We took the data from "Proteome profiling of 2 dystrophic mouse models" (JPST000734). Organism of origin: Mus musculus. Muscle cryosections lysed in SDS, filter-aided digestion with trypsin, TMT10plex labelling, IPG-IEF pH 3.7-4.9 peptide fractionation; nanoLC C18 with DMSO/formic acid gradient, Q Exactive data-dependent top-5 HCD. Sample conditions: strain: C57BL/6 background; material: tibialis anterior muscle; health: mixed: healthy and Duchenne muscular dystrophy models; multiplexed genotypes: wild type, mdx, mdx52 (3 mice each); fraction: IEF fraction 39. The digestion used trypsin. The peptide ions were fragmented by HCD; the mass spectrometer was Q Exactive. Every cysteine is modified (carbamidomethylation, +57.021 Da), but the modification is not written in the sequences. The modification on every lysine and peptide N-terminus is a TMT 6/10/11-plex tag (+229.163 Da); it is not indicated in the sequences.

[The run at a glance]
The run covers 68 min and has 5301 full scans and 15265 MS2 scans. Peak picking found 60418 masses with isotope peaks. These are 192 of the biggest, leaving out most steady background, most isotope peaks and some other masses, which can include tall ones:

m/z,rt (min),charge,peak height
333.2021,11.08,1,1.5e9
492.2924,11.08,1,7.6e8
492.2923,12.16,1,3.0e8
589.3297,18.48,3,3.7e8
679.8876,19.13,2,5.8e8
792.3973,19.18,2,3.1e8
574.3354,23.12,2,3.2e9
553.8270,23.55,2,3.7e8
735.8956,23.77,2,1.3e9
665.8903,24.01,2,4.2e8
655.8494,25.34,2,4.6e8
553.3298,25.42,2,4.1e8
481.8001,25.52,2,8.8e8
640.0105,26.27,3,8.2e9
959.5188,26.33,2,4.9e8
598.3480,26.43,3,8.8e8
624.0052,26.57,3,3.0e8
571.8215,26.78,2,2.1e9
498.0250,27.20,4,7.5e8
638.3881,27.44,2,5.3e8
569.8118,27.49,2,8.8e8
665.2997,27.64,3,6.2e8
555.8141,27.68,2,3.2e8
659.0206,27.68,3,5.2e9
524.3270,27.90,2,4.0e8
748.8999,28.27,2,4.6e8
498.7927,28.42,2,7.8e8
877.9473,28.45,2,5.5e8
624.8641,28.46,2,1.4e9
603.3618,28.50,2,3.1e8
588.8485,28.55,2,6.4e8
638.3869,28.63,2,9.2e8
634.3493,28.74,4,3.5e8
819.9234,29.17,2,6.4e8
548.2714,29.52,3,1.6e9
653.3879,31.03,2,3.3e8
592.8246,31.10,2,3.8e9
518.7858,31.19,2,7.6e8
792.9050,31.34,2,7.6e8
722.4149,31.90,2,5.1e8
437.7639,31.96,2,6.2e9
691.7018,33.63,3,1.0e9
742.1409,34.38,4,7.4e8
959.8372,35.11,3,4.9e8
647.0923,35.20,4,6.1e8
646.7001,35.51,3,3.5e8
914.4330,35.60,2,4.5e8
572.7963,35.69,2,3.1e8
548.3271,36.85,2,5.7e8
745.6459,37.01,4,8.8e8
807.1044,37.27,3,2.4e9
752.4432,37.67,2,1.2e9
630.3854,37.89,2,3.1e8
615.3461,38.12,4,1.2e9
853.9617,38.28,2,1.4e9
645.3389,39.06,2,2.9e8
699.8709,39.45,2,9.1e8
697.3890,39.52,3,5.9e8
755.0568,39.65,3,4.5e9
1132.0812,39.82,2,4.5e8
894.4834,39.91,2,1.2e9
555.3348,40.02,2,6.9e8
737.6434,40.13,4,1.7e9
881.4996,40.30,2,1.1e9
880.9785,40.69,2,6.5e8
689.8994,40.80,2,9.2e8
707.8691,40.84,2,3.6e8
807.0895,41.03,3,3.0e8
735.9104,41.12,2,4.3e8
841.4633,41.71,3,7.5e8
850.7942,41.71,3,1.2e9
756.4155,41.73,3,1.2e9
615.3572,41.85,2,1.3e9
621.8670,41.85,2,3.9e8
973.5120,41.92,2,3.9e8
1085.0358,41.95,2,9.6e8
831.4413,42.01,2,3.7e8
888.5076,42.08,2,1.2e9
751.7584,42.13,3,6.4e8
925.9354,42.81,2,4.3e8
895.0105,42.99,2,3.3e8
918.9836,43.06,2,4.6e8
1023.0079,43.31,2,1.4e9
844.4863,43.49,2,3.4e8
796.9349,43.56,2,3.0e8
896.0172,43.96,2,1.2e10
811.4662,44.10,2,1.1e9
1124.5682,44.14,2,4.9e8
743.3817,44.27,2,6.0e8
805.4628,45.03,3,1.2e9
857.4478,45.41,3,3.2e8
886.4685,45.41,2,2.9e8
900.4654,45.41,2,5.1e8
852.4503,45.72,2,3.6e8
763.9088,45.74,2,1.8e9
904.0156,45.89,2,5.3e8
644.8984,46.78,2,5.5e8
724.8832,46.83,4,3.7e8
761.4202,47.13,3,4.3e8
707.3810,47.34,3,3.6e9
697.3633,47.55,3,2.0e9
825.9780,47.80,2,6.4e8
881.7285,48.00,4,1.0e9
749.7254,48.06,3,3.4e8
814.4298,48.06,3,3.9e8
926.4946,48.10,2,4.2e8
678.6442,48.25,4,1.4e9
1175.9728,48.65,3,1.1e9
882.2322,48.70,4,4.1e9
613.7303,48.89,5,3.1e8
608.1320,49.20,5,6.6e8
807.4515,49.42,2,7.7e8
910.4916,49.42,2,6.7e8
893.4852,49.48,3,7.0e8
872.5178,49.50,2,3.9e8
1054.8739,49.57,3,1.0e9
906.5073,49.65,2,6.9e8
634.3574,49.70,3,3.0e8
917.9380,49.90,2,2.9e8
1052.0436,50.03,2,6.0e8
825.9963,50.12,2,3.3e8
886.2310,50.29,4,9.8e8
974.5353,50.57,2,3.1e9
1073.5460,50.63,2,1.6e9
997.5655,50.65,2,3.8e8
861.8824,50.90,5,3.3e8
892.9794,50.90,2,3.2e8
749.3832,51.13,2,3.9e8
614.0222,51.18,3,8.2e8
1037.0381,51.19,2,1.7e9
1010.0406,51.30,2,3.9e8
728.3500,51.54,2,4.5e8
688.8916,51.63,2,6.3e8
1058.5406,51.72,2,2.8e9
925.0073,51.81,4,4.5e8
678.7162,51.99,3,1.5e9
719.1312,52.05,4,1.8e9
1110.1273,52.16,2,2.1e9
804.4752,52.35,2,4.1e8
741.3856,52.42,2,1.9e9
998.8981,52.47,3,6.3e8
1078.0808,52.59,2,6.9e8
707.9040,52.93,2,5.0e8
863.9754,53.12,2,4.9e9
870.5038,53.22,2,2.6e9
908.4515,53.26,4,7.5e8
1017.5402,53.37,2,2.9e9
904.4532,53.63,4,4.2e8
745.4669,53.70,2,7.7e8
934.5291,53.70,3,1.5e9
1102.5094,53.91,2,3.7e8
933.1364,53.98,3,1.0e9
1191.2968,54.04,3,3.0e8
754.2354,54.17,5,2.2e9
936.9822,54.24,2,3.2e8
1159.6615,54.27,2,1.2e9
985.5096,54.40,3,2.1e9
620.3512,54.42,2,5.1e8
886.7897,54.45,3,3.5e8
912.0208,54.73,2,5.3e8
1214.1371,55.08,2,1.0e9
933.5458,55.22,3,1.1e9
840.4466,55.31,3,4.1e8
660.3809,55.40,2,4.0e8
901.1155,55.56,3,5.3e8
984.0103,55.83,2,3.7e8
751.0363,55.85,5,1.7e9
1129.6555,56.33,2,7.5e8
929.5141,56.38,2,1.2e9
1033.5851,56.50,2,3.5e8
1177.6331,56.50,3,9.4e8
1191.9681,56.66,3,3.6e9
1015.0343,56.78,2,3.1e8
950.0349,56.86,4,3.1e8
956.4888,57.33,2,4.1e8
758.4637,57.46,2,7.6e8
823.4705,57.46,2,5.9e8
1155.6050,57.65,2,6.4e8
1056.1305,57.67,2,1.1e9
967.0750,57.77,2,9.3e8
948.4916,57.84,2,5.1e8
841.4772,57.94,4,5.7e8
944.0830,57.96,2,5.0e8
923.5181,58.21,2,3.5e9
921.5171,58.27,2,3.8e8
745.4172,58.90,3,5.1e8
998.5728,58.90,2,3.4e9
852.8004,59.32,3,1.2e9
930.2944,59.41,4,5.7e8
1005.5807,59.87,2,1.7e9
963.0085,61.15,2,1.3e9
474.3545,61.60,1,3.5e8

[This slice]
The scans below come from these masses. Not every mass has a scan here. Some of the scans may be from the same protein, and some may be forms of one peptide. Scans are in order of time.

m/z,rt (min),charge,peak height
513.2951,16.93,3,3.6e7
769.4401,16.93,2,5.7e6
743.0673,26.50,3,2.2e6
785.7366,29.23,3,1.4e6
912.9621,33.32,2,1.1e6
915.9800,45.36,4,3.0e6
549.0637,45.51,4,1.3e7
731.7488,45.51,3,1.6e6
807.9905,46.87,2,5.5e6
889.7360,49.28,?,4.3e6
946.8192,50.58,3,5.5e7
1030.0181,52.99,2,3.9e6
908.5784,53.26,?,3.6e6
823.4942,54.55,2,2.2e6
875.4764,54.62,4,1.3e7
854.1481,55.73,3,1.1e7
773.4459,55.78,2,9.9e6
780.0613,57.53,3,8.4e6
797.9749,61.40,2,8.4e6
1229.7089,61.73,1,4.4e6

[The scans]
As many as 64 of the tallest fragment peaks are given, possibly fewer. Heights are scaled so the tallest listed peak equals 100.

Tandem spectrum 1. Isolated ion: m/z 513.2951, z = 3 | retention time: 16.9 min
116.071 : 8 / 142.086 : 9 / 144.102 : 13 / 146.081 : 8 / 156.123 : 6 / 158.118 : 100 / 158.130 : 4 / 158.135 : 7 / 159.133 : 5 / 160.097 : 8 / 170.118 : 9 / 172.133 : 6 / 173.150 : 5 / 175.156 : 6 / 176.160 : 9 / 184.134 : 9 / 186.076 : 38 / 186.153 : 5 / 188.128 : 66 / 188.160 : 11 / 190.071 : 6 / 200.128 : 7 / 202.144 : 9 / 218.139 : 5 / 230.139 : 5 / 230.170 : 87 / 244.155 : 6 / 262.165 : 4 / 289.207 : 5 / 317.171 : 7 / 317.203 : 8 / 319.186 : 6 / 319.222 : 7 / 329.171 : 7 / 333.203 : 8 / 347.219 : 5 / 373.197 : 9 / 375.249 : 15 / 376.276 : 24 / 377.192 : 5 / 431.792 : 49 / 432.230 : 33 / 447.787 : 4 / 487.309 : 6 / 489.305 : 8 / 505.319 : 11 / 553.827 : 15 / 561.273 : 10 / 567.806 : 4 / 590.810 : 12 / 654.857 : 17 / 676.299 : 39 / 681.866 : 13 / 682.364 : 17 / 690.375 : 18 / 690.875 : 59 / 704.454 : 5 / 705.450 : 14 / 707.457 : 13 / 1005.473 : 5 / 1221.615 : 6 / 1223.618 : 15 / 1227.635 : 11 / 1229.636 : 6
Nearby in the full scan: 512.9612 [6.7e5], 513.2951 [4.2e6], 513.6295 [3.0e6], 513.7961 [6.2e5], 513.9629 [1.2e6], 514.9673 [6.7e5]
Ions assigned:
376.276  y1
505.319  y2
431.792  y3(2+)
489.305  y4(2+)
553.827  y5(2+)
317.203  b1
432.230  b2
561.273  b3
676.299  b4
487.309  y2-H2O
244.155  y2-H2O(2+)
289.207  a1
230.170  tag ion
Rank 1: SDEDKEK (99%)
From: Eukaryotic translation initiation factor 4 gamma 2 (Eif4g2, Q62448)

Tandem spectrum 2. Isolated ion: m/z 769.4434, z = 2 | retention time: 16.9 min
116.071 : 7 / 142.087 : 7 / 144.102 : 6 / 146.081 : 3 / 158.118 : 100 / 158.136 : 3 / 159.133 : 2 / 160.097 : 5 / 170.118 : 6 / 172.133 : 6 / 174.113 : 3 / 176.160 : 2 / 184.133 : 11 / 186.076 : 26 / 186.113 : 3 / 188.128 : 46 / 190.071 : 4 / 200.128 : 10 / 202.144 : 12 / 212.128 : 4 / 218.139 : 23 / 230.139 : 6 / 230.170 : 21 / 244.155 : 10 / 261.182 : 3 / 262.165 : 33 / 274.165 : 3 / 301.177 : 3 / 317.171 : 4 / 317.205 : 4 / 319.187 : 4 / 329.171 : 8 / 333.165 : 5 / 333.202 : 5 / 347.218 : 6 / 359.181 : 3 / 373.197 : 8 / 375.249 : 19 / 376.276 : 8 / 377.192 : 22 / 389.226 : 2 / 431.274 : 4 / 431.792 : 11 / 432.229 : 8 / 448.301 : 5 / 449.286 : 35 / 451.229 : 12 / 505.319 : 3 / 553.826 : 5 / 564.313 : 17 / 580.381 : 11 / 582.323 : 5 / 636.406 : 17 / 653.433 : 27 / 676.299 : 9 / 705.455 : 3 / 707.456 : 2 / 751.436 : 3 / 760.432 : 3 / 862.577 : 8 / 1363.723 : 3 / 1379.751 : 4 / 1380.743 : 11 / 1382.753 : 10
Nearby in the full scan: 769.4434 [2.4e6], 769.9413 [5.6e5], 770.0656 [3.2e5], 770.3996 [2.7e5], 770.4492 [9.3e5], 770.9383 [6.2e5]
Same neutral mass as scan 1, at another charge and at about the same time. Shared peaks include scan 1's b1, b2, b4, y1, y2 and y5(2+).
Ions assigned:
376.276  y1
505.319  y2
862.577  y3
553.826  y5(2+)
317.205  b1
432.229  b2
676.299  b4
760.432  p-H2O(2+)
230.170  tag ion
Rank 1: SDEDKEK (90%)
From: Eukaryotic translation initiation factor 4 gamma 2 (Eif4g2, Q62448)

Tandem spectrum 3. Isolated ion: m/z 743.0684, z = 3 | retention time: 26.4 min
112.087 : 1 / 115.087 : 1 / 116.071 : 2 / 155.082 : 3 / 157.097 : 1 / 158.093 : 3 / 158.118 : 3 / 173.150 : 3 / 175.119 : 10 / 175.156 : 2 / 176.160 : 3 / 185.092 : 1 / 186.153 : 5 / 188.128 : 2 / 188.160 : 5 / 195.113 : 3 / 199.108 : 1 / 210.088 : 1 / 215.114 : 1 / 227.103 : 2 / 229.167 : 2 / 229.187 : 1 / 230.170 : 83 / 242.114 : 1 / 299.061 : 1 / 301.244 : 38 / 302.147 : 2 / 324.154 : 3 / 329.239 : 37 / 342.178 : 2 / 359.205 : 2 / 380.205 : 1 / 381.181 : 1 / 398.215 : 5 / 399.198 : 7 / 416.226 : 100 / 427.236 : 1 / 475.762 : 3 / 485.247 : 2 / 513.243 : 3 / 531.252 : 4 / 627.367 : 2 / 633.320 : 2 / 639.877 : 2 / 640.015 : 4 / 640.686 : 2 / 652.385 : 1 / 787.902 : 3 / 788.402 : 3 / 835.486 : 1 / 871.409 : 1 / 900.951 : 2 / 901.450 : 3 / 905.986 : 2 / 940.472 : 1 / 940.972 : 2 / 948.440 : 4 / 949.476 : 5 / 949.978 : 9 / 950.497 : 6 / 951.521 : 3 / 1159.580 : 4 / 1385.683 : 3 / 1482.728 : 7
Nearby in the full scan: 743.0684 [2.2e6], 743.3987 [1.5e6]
Ions assigned:
175.119  y1
359.205  y3
416.226  y4
531.252  y5
948.440  y10
787.902  y14(2+)
900.951  y16(2+)
949.476  y17(2+)
633.320  y17(3+)
329.239  b1
652.385  b4
639.877  b8(2+)
905.986  b14(2+)
158.093  y1-NH3
342.178  y3-NH3
398.215  y4-H2O
399.198  y4-NH3
513.243  y5-H2O
940.472  y17-H2O(2+)
940.972  y17-NH3(2+)
301.244  a1
155.082  int GP
157.097  int PS-CO
185.092  int PS
195.113  int PP
199.108  int PE-CO
227.103  int PE
242.114  int GPS
324.154  int PPE
627.367  int GPKD
835.486  int PPEGPK
112.087  R-NH3 immonium
230.170  tag ion
788.402  y14(2+) isotope
901.450  y16(2+) isotope
949.978  y17(2+) isotope
Rank 1: VPPEGPKDTASSAN(+0.98)GPSR selected as M+1 (70%)
From: BAG family molecular chaperone regulator 3 (Bag3, Q9JLV1), if the peptide is right

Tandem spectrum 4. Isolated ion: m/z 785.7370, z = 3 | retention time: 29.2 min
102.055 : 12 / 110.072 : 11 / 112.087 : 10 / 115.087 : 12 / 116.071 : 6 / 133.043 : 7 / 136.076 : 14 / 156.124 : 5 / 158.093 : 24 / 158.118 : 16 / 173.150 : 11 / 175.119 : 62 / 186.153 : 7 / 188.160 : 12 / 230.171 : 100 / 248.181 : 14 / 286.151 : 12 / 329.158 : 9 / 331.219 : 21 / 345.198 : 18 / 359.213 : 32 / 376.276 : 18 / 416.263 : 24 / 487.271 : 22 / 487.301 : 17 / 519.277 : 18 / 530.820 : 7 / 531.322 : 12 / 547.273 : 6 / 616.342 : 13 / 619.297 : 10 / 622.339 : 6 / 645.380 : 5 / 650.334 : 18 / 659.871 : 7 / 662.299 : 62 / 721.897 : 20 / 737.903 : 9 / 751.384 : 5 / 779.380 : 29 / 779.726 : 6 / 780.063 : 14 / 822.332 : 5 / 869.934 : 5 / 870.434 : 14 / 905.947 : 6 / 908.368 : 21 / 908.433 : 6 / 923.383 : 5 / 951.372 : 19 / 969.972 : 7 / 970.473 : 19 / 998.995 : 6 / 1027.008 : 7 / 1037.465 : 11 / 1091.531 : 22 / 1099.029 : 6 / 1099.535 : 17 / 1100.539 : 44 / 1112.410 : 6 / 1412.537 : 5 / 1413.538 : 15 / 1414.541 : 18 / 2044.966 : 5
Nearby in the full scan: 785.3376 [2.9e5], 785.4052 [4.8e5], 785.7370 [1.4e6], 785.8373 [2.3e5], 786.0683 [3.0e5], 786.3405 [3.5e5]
Ions assigned:
175.119  y1
416.263  y3
616.342  y5
487.301  y6(2+)
659.871  y9(2+)
998.995  y14(2+)
359.213  b1
487.271  b2
650.334  b3
779.380  b4
1037.465  b6
870.434  b10(2+)
905.947  b11(2+)
970.473  b12(2+)
1027.008  b13(2+)
158.093  y1-NH3
286.151  y2-NH3
331.219  a1
622.339  a3
751.384  a4
779.726  p-H2O(3+)
780.063  p-NH3(3+)
102.055  E immonium
112.087  R-NH3 immonium
136.076  Y immonium
230.171  tag ion
Rank 1: EQYEEEME(+14.02)AKAELQR (80%)
From: Myosin-6 (Myh6, Q02566), if the peptide is right

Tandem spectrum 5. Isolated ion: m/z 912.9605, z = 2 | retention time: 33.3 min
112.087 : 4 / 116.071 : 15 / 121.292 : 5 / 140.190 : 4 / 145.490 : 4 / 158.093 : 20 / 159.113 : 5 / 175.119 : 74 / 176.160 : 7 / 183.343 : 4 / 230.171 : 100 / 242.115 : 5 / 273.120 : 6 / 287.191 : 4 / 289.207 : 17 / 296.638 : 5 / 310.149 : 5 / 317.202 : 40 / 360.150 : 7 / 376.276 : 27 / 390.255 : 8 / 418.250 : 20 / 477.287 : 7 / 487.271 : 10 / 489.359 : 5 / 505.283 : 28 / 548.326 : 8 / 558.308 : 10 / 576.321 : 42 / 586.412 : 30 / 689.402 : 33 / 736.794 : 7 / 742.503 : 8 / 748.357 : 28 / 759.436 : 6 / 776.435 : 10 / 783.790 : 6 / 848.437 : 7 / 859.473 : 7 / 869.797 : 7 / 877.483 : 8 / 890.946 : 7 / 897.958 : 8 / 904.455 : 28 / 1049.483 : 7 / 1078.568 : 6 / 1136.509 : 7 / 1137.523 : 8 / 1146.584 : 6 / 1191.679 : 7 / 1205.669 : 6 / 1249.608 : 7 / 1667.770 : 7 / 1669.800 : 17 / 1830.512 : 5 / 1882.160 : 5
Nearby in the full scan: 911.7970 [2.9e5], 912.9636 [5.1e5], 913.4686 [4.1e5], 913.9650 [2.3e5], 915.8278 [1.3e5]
Ions assigned:
175.119  y1
748.357  y7
1049.483  y10
1136.509  y11
1249.608  y12
317.202  b1
418.250  b2
505.283  b3
576.321  b4
689.402  b5
776.435  b6
877.483  b7
158.093  y1-NH3
273.120  y2-NH3
360.150  y3-NH3
487.271  b3-H2O
558.308  b4-H2O
859.473  b7-H2O
1146.584  b10-H2O
289.207  a1
390.255  a2
477.287  a3
548.326  a4
904.455  p-NH3(2+)
112.087  R-NH3 immonium
230.171  tag ion
Rank 1: STSALSTAESVGQSDR (99%)
From: Isoform 2 of CLIP-associating protein 1 (Clasp1, Q80TV8-2)

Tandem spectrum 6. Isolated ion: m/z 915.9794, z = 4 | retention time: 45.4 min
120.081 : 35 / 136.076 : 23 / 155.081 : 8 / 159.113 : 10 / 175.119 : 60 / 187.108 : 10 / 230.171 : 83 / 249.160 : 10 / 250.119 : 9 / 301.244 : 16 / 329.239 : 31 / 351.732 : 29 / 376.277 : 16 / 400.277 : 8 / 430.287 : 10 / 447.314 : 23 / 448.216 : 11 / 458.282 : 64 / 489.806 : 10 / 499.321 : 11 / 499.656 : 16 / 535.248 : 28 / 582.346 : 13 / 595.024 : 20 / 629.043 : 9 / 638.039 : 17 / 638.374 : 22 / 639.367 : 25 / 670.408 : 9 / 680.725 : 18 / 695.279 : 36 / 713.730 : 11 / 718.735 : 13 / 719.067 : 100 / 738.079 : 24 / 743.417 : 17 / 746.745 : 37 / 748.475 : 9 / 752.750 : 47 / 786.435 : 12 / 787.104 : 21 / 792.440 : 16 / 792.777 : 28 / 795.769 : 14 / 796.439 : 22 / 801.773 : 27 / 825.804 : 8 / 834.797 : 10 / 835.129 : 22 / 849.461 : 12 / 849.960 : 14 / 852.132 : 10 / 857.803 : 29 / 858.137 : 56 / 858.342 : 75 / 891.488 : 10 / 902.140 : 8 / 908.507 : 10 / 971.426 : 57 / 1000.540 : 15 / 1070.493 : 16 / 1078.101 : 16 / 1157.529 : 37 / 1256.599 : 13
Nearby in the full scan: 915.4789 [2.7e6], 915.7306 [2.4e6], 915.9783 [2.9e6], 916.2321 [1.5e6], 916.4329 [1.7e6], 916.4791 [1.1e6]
Ions assigned:
175.119  y1
448.216  y4
535.248  y5
695.279  y6
858.342  y7
971.426  y8
1070.493  y9
1157.529  y10
1256.599  y11
329.239  b1
458.282  b2
748.475  b7(2+)
499.321  b7(3+)
595.024  b10(3+)
638.039  b11(3+)
680.725  b12(3+)
1078.101  b13(2+)
719.067  b13(3+)
752.750  b14(3+)
801.773  b15(3+)
834.797  b16(3+)
301.244  a1
430.287  a2
159.113  int VS-CO
187.108  int VS
120.081  F immonium
136.076  Y immonium
230.171  tag ion
499.656  b7(3+) isotope
638.374  b11(3+) isotope
835.129  b16(3+) isotope
Rank 1: VEPPKKEGTEEQDTFVSVIYCSGTDR selected as M+2 (99%)
From: Dual E2 ubiquitin-conjugating enzyme/E3 ubiquitin-protein ligase BIRC6 (Birc6, O88738)

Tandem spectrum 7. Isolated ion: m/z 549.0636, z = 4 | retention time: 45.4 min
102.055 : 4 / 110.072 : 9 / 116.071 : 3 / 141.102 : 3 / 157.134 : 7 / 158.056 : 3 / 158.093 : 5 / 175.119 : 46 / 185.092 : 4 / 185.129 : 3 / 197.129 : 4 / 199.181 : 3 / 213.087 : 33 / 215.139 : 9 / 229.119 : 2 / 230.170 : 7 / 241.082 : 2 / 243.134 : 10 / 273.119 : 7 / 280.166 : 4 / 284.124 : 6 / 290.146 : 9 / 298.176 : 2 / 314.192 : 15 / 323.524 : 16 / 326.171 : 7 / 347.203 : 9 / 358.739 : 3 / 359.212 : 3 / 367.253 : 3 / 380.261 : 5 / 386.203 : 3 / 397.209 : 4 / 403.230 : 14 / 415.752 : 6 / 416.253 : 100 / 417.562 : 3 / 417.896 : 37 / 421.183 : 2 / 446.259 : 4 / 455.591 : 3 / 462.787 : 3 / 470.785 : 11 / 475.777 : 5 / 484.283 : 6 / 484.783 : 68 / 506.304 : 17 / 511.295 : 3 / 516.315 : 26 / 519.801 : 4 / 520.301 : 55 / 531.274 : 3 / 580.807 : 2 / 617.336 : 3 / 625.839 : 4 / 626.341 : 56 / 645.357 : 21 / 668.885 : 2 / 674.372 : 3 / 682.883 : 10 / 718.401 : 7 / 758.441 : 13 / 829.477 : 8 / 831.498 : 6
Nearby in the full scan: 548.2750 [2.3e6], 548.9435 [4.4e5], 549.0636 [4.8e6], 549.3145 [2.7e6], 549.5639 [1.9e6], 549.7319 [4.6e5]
Ions assigned:
175.119  y1
290.146  y2
403.230  y3
516.315  y4
645.357  y5
758.441  y6
829.477  y7
359.212  b1
358.739  b2(2+)
831.498  b3
416.253  b3(2+)
484.783  b4(2+)
323.524  b4(3+)
520.301  b5(2+)
347.203  b5(3+)
626.341  b7(2+)
417.896  b7(3+)
682.883  b8(2+)
455.591  b8(3+)
718.401  b9(2+)
158.093  y1-NH3
273.119  y2-NH3
386.203  y3-NH3
475.777  b4-H2O(2+)
511.295  b5-H2O(2+)
617.336  b7-H2O(2+)
674.372  b8-NH3(2+)
157.134  int LA-CO
185.092  int PD-CO
185.129  int LA
213.087  int PD
215.139  int LE-CO
229.119  int DL
243.134  int LE
284.124  int APD
326.171  int PDL
397.209  int APDL
421.183  int DHAP
102.055  E immonium
110.072  H immonium
230.170  tag ion
Rank 1: EKDHAPDLALELIDR (99%)
From: 1-phosphatidylinositol 4,5-bisphosphate phosphodiesterase delta-4 (Plcd4, Q8K3R3)

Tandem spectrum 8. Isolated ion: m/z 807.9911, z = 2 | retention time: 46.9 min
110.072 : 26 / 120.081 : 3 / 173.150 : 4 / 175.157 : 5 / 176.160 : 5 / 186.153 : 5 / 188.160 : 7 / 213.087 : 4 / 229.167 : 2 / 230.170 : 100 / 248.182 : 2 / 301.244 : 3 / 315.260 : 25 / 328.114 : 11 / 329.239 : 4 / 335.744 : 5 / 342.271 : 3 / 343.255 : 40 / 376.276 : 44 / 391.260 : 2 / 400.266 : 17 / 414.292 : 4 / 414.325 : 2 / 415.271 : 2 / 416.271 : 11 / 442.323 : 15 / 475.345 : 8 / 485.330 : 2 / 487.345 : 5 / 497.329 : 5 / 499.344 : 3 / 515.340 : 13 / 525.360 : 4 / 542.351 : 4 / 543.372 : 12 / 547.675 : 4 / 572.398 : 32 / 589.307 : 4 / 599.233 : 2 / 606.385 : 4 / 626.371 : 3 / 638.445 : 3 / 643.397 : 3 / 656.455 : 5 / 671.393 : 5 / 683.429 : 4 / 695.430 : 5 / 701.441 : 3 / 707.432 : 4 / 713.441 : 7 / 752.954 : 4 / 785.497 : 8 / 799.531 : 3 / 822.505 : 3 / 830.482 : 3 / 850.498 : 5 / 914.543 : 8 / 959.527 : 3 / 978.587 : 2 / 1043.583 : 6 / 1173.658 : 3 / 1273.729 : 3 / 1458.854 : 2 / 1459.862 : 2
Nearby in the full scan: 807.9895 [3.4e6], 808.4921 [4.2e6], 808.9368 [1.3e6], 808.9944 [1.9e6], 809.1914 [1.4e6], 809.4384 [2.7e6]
Ions assigned:
376.276  y1
475.345  y2
572.398  y3
701.441  y4
830.482  y5
959.527  y6
1173.658  y8
343.255  b1
442.323  b2
543.372  b3
656.455  b4
785.497  b5
914.543  b6
1043.583  b7
683.429  y4-H2O
525.360  b3-H2O
638.445  b4-H2O
315.260  a1
414.325  a2
230.170  tag ion
Rank 1: IVTLEEEPVK (99%)
From: Dual E2 ubiquitin-conjugating enzyme/E3 ubiquitin-protein ligase BIRC6 (Birc6, O88738)

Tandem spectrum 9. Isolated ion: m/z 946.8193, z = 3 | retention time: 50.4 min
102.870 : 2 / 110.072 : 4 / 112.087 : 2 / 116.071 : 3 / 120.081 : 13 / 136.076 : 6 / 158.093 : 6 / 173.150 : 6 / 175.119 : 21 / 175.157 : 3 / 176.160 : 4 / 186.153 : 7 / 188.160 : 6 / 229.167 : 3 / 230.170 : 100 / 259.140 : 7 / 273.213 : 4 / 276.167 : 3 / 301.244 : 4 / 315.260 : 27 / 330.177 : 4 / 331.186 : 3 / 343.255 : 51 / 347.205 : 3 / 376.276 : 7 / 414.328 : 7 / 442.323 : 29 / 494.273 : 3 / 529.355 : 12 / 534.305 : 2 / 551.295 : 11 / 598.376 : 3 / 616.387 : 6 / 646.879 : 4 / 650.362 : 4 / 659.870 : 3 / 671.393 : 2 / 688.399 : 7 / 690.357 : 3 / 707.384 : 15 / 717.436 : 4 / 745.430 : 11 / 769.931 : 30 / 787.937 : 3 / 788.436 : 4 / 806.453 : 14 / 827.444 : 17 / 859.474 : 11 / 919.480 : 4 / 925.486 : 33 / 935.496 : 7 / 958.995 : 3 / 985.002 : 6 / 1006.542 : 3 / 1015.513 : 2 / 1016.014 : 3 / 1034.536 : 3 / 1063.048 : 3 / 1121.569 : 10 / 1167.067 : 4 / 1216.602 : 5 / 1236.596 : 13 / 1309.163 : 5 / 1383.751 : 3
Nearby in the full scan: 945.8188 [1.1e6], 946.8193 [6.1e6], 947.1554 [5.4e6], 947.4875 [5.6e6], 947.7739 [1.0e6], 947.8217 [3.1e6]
Ions assigned:
175.119  y1
276.167  y2
347.205  y3
494.273  y4
551.295  y5
650.362  y6
707.384  y7
806.453  y8
935.496  y9
646.879  y10(2+)
343.255  b1
442.323  b2
529.355  b3
616.387  b4
745.430  b5
859.474  b6
1006.542  b7
1121.569  b8
1236.596  b9
158.093  y1-NH3
259.140  y2-NH3
330.177  y3-NH3
690.357  y7-NH3
788.436  y8-H2O
598.376  b4-H2O
315.260  a1
414.328  a2
717.436  a5
925.486  p-CH4SO(3+)
112.087  R-NH3 immonium
120.081  F immonium
136.076  Y immonium
230.170  tag ion
Rank 1: LVSSENFDDYM(+15.99)KEVGVGFATR (99%)
From: Fatty acid-binding protein, adipocyte (Fabp4, P04117)

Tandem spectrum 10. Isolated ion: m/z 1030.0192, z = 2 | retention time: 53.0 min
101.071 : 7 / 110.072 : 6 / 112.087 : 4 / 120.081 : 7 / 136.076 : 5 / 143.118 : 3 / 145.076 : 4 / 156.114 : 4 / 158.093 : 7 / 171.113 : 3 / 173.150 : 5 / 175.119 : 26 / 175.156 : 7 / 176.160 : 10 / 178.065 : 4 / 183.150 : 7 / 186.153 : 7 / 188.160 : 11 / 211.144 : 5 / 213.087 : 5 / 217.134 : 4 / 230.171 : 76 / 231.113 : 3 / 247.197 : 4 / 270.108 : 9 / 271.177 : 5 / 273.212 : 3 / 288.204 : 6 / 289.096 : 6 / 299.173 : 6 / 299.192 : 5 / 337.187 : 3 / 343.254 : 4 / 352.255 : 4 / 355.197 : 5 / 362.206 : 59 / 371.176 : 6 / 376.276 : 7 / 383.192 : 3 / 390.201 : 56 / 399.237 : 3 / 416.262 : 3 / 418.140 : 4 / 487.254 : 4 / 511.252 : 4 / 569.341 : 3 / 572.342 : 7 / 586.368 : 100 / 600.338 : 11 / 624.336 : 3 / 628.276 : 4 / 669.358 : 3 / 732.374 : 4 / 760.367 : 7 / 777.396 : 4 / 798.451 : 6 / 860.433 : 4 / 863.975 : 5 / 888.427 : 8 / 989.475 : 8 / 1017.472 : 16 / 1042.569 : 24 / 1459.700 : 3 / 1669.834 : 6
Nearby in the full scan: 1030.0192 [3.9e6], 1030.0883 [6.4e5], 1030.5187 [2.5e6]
Ions assigned:
175.119  y1
288.204  y2
416.262  y3
586.368  y5
798.451  y7
1042.569  y9
1459.700  y12
1669.834  y14
390.201  b1
487.254  b2
600.338  b3
760.367  b4
888.427  b5
1017.472  b6
158.093  y1-NH3
271.177  y2-NH3
399.237  y3-NH3
569.341  y5-NH3
362.206  a1
572.342  a3
732.374  a4
860.433  a5
989.475  a6
143.118  int GL-CO
171.113  int GL
183.150  int PL-CO
211.144  int PL
213.087  int PD
270.108  int PDG
289.096  int CQ
299.173  int GLQ
371.176  int PLC
383.192  int PDGL
418.140  int CQE
511.252  int PDGLQ
624.336  int PDGLQL
628.276  int PLCQE
101.071  Q immonium
112.087  R-NH3 immonium
120.081  F immonium
230.171  tag ion
Rank 1: CPLCQEPFPDGLQLR (99%)
From: E3 ubiquitin-protein ligase TRIM47 (Trim47, Q8C0E3)

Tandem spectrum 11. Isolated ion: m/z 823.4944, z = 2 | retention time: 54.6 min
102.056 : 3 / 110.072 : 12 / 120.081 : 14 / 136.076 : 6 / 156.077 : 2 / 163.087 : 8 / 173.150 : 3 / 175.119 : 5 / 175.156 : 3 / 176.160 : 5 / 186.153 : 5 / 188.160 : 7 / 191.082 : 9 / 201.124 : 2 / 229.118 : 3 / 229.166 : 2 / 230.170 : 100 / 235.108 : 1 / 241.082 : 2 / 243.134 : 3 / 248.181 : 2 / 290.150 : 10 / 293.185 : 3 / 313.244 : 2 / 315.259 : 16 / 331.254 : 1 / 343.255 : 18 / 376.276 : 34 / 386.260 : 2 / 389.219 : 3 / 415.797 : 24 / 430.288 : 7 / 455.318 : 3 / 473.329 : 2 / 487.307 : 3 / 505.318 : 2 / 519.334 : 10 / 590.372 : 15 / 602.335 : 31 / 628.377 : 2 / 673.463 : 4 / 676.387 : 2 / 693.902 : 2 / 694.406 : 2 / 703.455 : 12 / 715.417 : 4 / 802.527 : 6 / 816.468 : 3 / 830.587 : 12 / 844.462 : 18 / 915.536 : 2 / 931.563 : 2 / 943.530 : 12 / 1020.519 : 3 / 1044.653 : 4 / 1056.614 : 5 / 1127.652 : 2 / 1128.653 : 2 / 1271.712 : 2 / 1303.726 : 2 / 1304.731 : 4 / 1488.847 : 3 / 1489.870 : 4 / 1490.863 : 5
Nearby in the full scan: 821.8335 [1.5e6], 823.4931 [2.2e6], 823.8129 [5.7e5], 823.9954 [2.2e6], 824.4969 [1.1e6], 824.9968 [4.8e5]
Ions assigned:
376.276  y1
519.334  y2
590.372  y3
703.455  y4
802.527  y5
931.563  y6
1044.653  y7
1303.726  y10
343.255  b1
430.288  b2
487.307  b3
602.335  b4
715.417  b5
844.462  b6
943.530  b7
1056.614  b8
1127.652  b9
315.259  a1
816.468  a6
915.536  a7
102.056  E immonium
230.170  tag ion
1128.653  b9 isotope
Rank 1: ISGDLEVLAE(+14.02)K (90%)
From: Acidic leucine-rich nuclear phosphoprotein 32 family member A (Anp32a, O35381) (or a close relative)

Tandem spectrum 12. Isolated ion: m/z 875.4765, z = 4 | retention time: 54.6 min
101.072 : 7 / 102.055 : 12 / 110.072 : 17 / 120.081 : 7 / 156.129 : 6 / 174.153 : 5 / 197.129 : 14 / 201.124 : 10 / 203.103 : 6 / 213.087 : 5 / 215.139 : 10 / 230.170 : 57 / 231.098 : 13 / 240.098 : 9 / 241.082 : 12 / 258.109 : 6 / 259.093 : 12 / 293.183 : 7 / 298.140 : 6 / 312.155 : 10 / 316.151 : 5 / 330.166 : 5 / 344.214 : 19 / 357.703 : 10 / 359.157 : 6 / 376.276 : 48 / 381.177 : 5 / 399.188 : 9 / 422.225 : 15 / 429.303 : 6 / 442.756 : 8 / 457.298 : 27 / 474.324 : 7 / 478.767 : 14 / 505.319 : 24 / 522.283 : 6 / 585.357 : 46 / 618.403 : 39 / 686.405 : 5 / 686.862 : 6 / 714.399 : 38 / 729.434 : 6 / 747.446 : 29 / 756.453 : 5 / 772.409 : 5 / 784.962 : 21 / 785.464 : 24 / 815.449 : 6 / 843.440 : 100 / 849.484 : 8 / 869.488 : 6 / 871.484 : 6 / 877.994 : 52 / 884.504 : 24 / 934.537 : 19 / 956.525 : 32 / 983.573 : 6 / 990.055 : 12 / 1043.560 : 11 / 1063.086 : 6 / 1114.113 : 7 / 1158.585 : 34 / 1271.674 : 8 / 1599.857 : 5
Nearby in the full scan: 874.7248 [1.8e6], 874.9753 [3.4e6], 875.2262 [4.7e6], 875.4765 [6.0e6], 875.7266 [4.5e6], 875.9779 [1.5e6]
Ions assigned:
376.276  y1
505.319  y2
618.403  y3
747.446  y4
884.504  y5
442.756  y5(2+)
983.573  y6
756.453  y9(2+)
784.962  y10(2+)
849.484  y11(2+)
877.994  y12(2+)
934.537  y13(2+)
1063.086  y15(2+)
344.214  b1
457.298  b2
585.357  b3
714.399  b4
843.440  b5
956.525  b6
1043.560  b7
1158.585  b8
1271.674  b9
729.434  y4-H2O
869.488  y12-NH3(2+)
990.055  y14-NH3(2+)
429.303  a2
686.405  a4
815.449  a5
197.129  int LT-H2O
201.124  int IS
203.103  int TE-CO
213.087  int TE-H2O
215.139  int LT
231.098  int TE
240.098  int QE-H2O
241.082  int EE-H2O
258.109  int QE
259.093  int EE
298.140  int ISD-H2O
312.155  int EIS-H2O
316.151  int ISD
330.166  int EIS
359.157  int TEQ
101.072  Q immonium
102.055  E immonium
110.072  H immonium
230.170  tag ion
785.464  y10(2+) isotope
Rank 1: NLQEEISDLTEQLGEGGKNVHELEK selected as M+2 (99%)
From: Myosin-6 (Myh6, Q02566)

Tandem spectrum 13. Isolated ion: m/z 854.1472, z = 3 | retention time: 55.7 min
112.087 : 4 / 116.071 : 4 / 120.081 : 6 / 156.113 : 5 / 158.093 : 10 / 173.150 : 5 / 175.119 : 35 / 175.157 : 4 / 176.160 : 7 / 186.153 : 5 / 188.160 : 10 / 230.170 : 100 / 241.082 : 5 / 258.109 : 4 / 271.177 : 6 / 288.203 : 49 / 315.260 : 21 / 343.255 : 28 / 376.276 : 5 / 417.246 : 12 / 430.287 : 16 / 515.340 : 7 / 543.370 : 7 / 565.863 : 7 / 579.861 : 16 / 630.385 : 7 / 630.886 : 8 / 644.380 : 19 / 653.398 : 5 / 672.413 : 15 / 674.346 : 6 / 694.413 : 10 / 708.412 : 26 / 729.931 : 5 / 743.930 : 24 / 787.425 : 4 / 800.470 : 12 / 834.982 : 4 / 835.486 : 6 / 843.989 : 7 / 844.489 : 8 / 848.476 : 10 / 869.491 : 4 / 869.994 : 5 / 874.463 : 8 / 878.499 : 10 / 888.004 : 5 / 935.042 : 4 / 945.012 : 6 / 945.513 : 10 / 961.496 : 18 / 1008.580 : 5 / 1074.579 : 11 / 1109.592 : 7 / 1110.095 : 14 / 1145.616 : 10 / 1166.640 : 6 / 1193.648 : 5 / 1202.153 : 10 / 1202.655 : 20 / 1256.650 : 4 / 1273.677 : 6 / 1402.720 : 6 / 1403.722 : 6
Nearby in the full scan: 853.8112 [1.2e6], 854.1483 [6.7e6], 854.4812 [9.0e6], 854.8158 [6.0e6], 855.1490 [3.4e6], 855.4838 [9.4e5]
Ions assigned:
175.119  y1
288.203  y2
417.246  y3
674.346  y5
787.425  y6
874.463  y7
961.496  y8
1074.579  y9
1145.616  y10
1273.677  y11
1402.720  y12
945.012  y14(2+)
1109.592  y17(2+)
343.255  b1
430.287  b2
543.370  b3
672.413  b4
515.340  b5(2+)
579.861  b6(2+)
644.380  b7(2+)
708.412  b8(2+)
743.930  b9(2+)
800.470  b10(2+)
843.989  b11(2+)
158.093  y1-NH3
271.177  y2-NH3
1256.650  y11-NH3
834.982  b11-H2O(2+)
878.499  b12-H2O(2+)
935.042  b13-H2O(2+)
315.260  a1
848.476  p-NH3(3+)
258.109  int EQ
112.087  R-NH3 immonium
230.170  tag ion
835.486  b11-H2O(2+) isotope
844.489  b11(2+) isotope
945.513  y14(2+) isotope
1110.095  y17(2+) isotope
1403.722  y12 isotope
Rank 1: ISLEKEEQALSSLQEELR (99%)
From: Cell cycle progression protein 1 (Ccpg1, Q640L3)

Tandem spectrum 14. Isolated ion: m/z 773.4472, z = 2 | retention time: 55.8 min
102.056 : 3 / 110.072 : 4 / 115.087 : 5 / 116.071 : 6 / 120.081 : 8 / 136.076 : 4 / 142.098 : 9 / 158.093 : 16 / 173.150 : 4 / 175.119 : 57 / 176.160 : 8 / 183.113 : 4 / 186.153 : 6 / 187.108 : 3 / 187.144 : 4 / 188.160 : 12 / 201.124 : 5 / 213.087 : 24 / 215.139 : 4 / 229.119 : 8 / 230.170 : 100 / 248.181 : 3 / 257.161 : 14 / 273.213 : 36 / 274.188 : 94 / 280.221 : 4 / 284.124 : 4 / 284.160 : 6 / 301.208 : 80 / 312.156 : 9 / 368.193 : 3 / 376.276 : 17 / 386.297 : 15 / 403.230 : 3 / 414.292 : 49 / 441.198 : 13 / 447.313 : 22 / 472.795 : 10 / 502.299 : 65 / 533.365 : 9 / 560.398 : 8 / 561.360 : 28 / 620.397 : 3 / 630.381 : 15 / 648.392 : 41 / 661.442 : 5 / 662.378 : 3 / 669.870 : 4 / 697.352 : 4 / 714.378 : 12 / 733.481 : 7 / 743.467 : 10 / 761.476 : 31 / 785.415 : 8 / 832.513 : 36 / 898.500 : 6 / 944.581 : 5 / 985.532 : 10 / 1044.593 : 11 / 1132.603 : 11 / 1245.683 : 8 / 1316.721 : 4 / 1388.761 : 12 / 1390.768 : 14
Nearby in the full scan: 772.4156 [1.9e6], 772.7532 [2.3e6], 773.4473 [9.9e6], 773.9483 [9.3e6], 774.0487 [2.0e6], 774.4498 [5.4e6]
Ions assigned:
175.119  y1
274.188  y2
403.230  y3
502.299  y4
714.378  y6
785.415  y7
898.500  y8
985.532  y9
1132.603  y10
1245.683  y11
301.208  b1
414.292  b2
561.360  b3
648.392  b4
761.476  b5
832.513  b6
1044.593  b8
158.093  y1-NH3
257.161  y2-NH3
697.352  y6-NH3
630.381  b4-H2O
743.467  b5-H2O
273.213  a1
386.297  a2
533.365  a3
620.397  a4
733.481  a5
183.113  int SL-H2O
201.124  int SL
213.087  int PD
229.119  int VE
284.124  int APD
312.156  int PDV
441.198  int PDVE
102.056  E immonium
120.081  F immonium
230.170  tag ion
Rank 1: ALFSLAPDVEVR (99%)
From: GTP-binding protein 8 (Gtpbp8, Q9CY28)

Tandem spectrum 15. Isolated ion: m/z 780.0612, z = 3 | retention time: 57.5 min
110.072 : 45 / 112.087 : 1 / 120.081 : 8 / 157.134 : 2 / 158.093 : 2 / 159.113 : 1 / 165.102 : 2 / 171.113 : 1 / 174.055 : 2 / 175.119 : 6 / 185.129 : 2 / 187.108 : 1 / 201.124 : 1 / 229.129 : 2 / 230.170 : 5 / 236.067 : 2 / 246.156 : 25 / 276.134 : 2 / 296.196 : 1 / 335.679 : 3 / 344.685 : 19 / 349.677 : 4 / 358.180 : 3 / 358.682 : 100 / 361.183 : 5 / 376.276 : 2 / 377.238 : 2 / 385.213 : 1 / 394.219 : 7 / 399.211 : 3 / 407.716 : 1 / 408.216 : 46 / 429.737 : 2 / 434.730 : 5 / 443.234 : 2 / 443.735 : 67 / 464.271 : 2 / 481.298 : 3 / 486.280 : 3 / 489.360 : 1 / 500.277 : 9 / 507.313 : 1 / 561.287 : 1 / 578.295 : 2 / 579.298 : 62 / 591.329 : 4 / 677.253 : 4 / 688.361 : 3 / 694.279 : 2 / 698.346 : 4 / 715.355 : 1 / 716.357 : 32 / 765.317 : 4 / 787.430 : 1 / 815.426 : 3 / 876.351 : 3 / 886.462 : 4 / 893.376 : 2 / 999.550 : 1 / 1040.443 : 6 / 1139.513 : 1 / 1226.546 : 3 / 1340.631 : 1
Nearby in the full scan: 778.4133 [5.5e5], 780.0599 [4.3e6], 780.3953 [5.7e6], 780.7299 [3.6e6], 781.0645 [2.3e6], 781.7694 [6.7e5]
Ions assigned:
175.119  y1
246.156  y2
361.183  y3
694.279  y5
765.317  y6
893.376  y7
1040.443  y8
1139.513  y9
1226.546  y10
377.238  b1
464.271  b2
579.298  b3
716.357  b4
358.682  b4(2+)
815.426  b5
408.216  b5(2+)
886.462  b6
443.735  b6(2+)
999.550  b7
500.277  b7(2+)
787.430  b12(2+)
158.093  y1-NH3
229.129  y2-NH3
677.253  y5-NH3
876.351  y7-NH3
561.287  b3-H2O
698.346  b4-H2O
349.677  b4-H2O(2+)
399.211  b5-H2O(2+)
434.730  b6-H2O(2+)
591.329  b9-H2O(2+)
688.361  a4
157.134  int AL-CO
159.113  int SV-CO
171.113  int VA
185.129  int AL
187.108  int SV
201.124  int LS
276.134  int FQ
110.072  H immonium
112.087  R-NH3 immonium
120.081  F immonium
230.170  tag ion
Rank 1: FSDHVALLSVFQAW(+31.99)DDAR (90%)
From: ATP-dependent RNA helicase A (Dhx9, O70133)

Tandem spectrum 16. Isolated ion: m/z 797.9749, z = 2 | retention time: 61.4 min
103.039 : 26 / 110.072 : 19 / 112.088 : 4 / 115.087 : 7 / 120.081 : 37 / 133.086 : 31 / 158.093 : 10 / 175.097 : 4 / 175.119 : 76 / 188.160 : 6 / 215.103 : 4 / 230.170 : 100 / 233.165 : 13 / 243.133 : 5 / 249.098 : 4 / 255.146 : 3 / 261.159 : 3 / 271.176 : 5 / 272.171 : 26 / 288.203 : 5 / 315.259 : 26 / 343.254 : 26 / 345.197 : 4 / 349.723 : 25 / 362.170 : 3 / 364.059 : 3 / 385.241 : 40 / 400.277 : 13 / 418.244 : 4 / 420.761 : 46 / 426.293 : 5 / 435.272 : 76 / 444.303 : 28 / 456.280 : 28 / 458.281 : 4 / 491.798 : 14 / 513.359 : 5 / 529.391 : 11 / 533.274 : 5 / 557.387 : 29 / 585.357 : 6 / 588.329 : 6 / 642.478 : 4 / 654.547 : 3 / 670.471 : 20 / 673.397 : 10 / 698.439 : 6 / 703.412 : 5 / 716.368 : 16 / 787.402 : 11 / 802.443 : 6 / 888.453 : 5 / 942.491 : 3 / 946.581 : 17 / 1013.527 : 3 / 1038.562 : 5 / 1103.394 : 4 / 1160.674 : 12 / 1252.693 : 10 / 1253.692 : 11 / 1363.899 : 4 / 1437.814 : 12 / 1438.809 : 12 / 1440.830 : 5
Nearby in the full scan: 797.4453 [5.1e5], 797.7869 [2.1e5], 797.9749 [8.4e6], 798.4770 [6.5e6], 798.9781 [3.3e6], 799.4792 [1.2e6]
Ions assigned:
175.119  y1
288.203  y2
435.272  y3
1038.562  y8
1252.693  y10
343.254  b1
444.303  b2
557.387  b3
670.471  b4
946.581  b6
1160.674  b8
158.093  y1-NH3
271.176  y2-NH3
418.244  y3-NH3
533.274  y4-NH3
426.293  b2-H2O
315.259  a1
529.391  a3
642.478  a4
215.103  int VD
233.165  int FL-CO
243.133  int LE
261.159  int FL
362.170  int FVD
112.088  R-NH3 immonium
120.081  F immonium
230.170  tag ion
1253.692  y10 isotope
Rank 1: LTLLEFVDFLR (99%)
From: 1-phosphatidylinositol 4,5-bisphosphate phosphodiesterase delta-4 (Plcd4, Q8K3R3)

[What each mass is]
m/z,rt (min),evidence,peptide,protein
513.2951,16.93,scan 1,SDEDKEK,Eif4g2
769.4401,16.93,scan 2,SDEDKEK,Eif4g2
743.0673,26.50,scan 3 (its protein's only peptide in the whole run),VPPEGPKDTASSAN(+0.98)GPSR selected as M+1 (uncertain),"Bag3, if the peptide is right (rests on one peptide)"
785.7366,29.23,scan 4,EQYEEEME(+14.02)AKAELQR (uncertain),"Myh6, if the peptide is right"
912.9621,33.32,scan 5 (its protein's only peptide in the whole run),STSALSTAESVGQSDR,Clasp1 (rests on one peptide)
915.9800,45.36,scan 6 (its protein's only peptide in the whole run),VEPPKKEGTEEQDTFVSVIYCSGTDR selected as M+2,Birc6 (rests on one peptide)
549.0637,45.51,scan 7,EKDHAPDLALELIDR,Plcd4
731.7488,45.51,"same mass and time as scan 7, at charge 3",EKDHAPDLALELIDR,Plcd4
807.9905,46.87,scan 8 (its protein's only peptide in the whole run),IVTLEEEPVK,Birc6 (rests on one peptide)
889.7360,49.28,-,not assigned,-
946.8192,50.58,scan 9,LVSSENFDDYM(+15.99)KEVGVGFATR,Fabp4
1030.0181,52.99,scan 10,CPLCQEPFPDGLQLR,Trim47
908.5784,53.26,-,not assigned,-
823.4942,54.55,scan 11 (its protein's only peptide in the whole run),ISGDLEVLAE(+14.02)K,Anp32a (or a close relative) (rests on one peptide)
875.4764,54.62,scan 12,NLQEEISDLTEQLGEGGKNVHELEK selected as M+2,Myh6
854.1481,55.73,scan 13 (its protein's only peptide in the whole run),ISLEKEEQALSSLQEELR,Ccpg1 (rests on one peptide)
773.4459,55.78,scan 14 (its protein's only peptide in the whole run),ALFSLAPDVEVR,Gtpbp8 (rests on one peptide)
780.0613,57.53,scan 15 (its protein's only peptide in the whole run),FSDHVALLSVFQAW(+31.99)DDAR,Dhx9 (rests on one peptide)
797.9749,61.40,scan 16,LTLLEFVDFLR,Plcd4
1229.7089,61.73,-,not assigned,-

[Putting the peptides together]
- Scans 6 and 8: 2 peptides of Dual E2 ubiquitin-conjugating enzyme/E3 ubiquitin-protein ligase BIRC6 (Birc6, O88738). These scans cover residues 840-849 and 930-955 of its 4882 residues.
- Scans 7 and 16: 2 peptides of 1-phosphatidylinositol 4,5-bisphosphate phosphodiesterase delta-4 (Plcd4, Q8K3R3). These scans cover residues 222-232 and 237-251 of its 807 residues.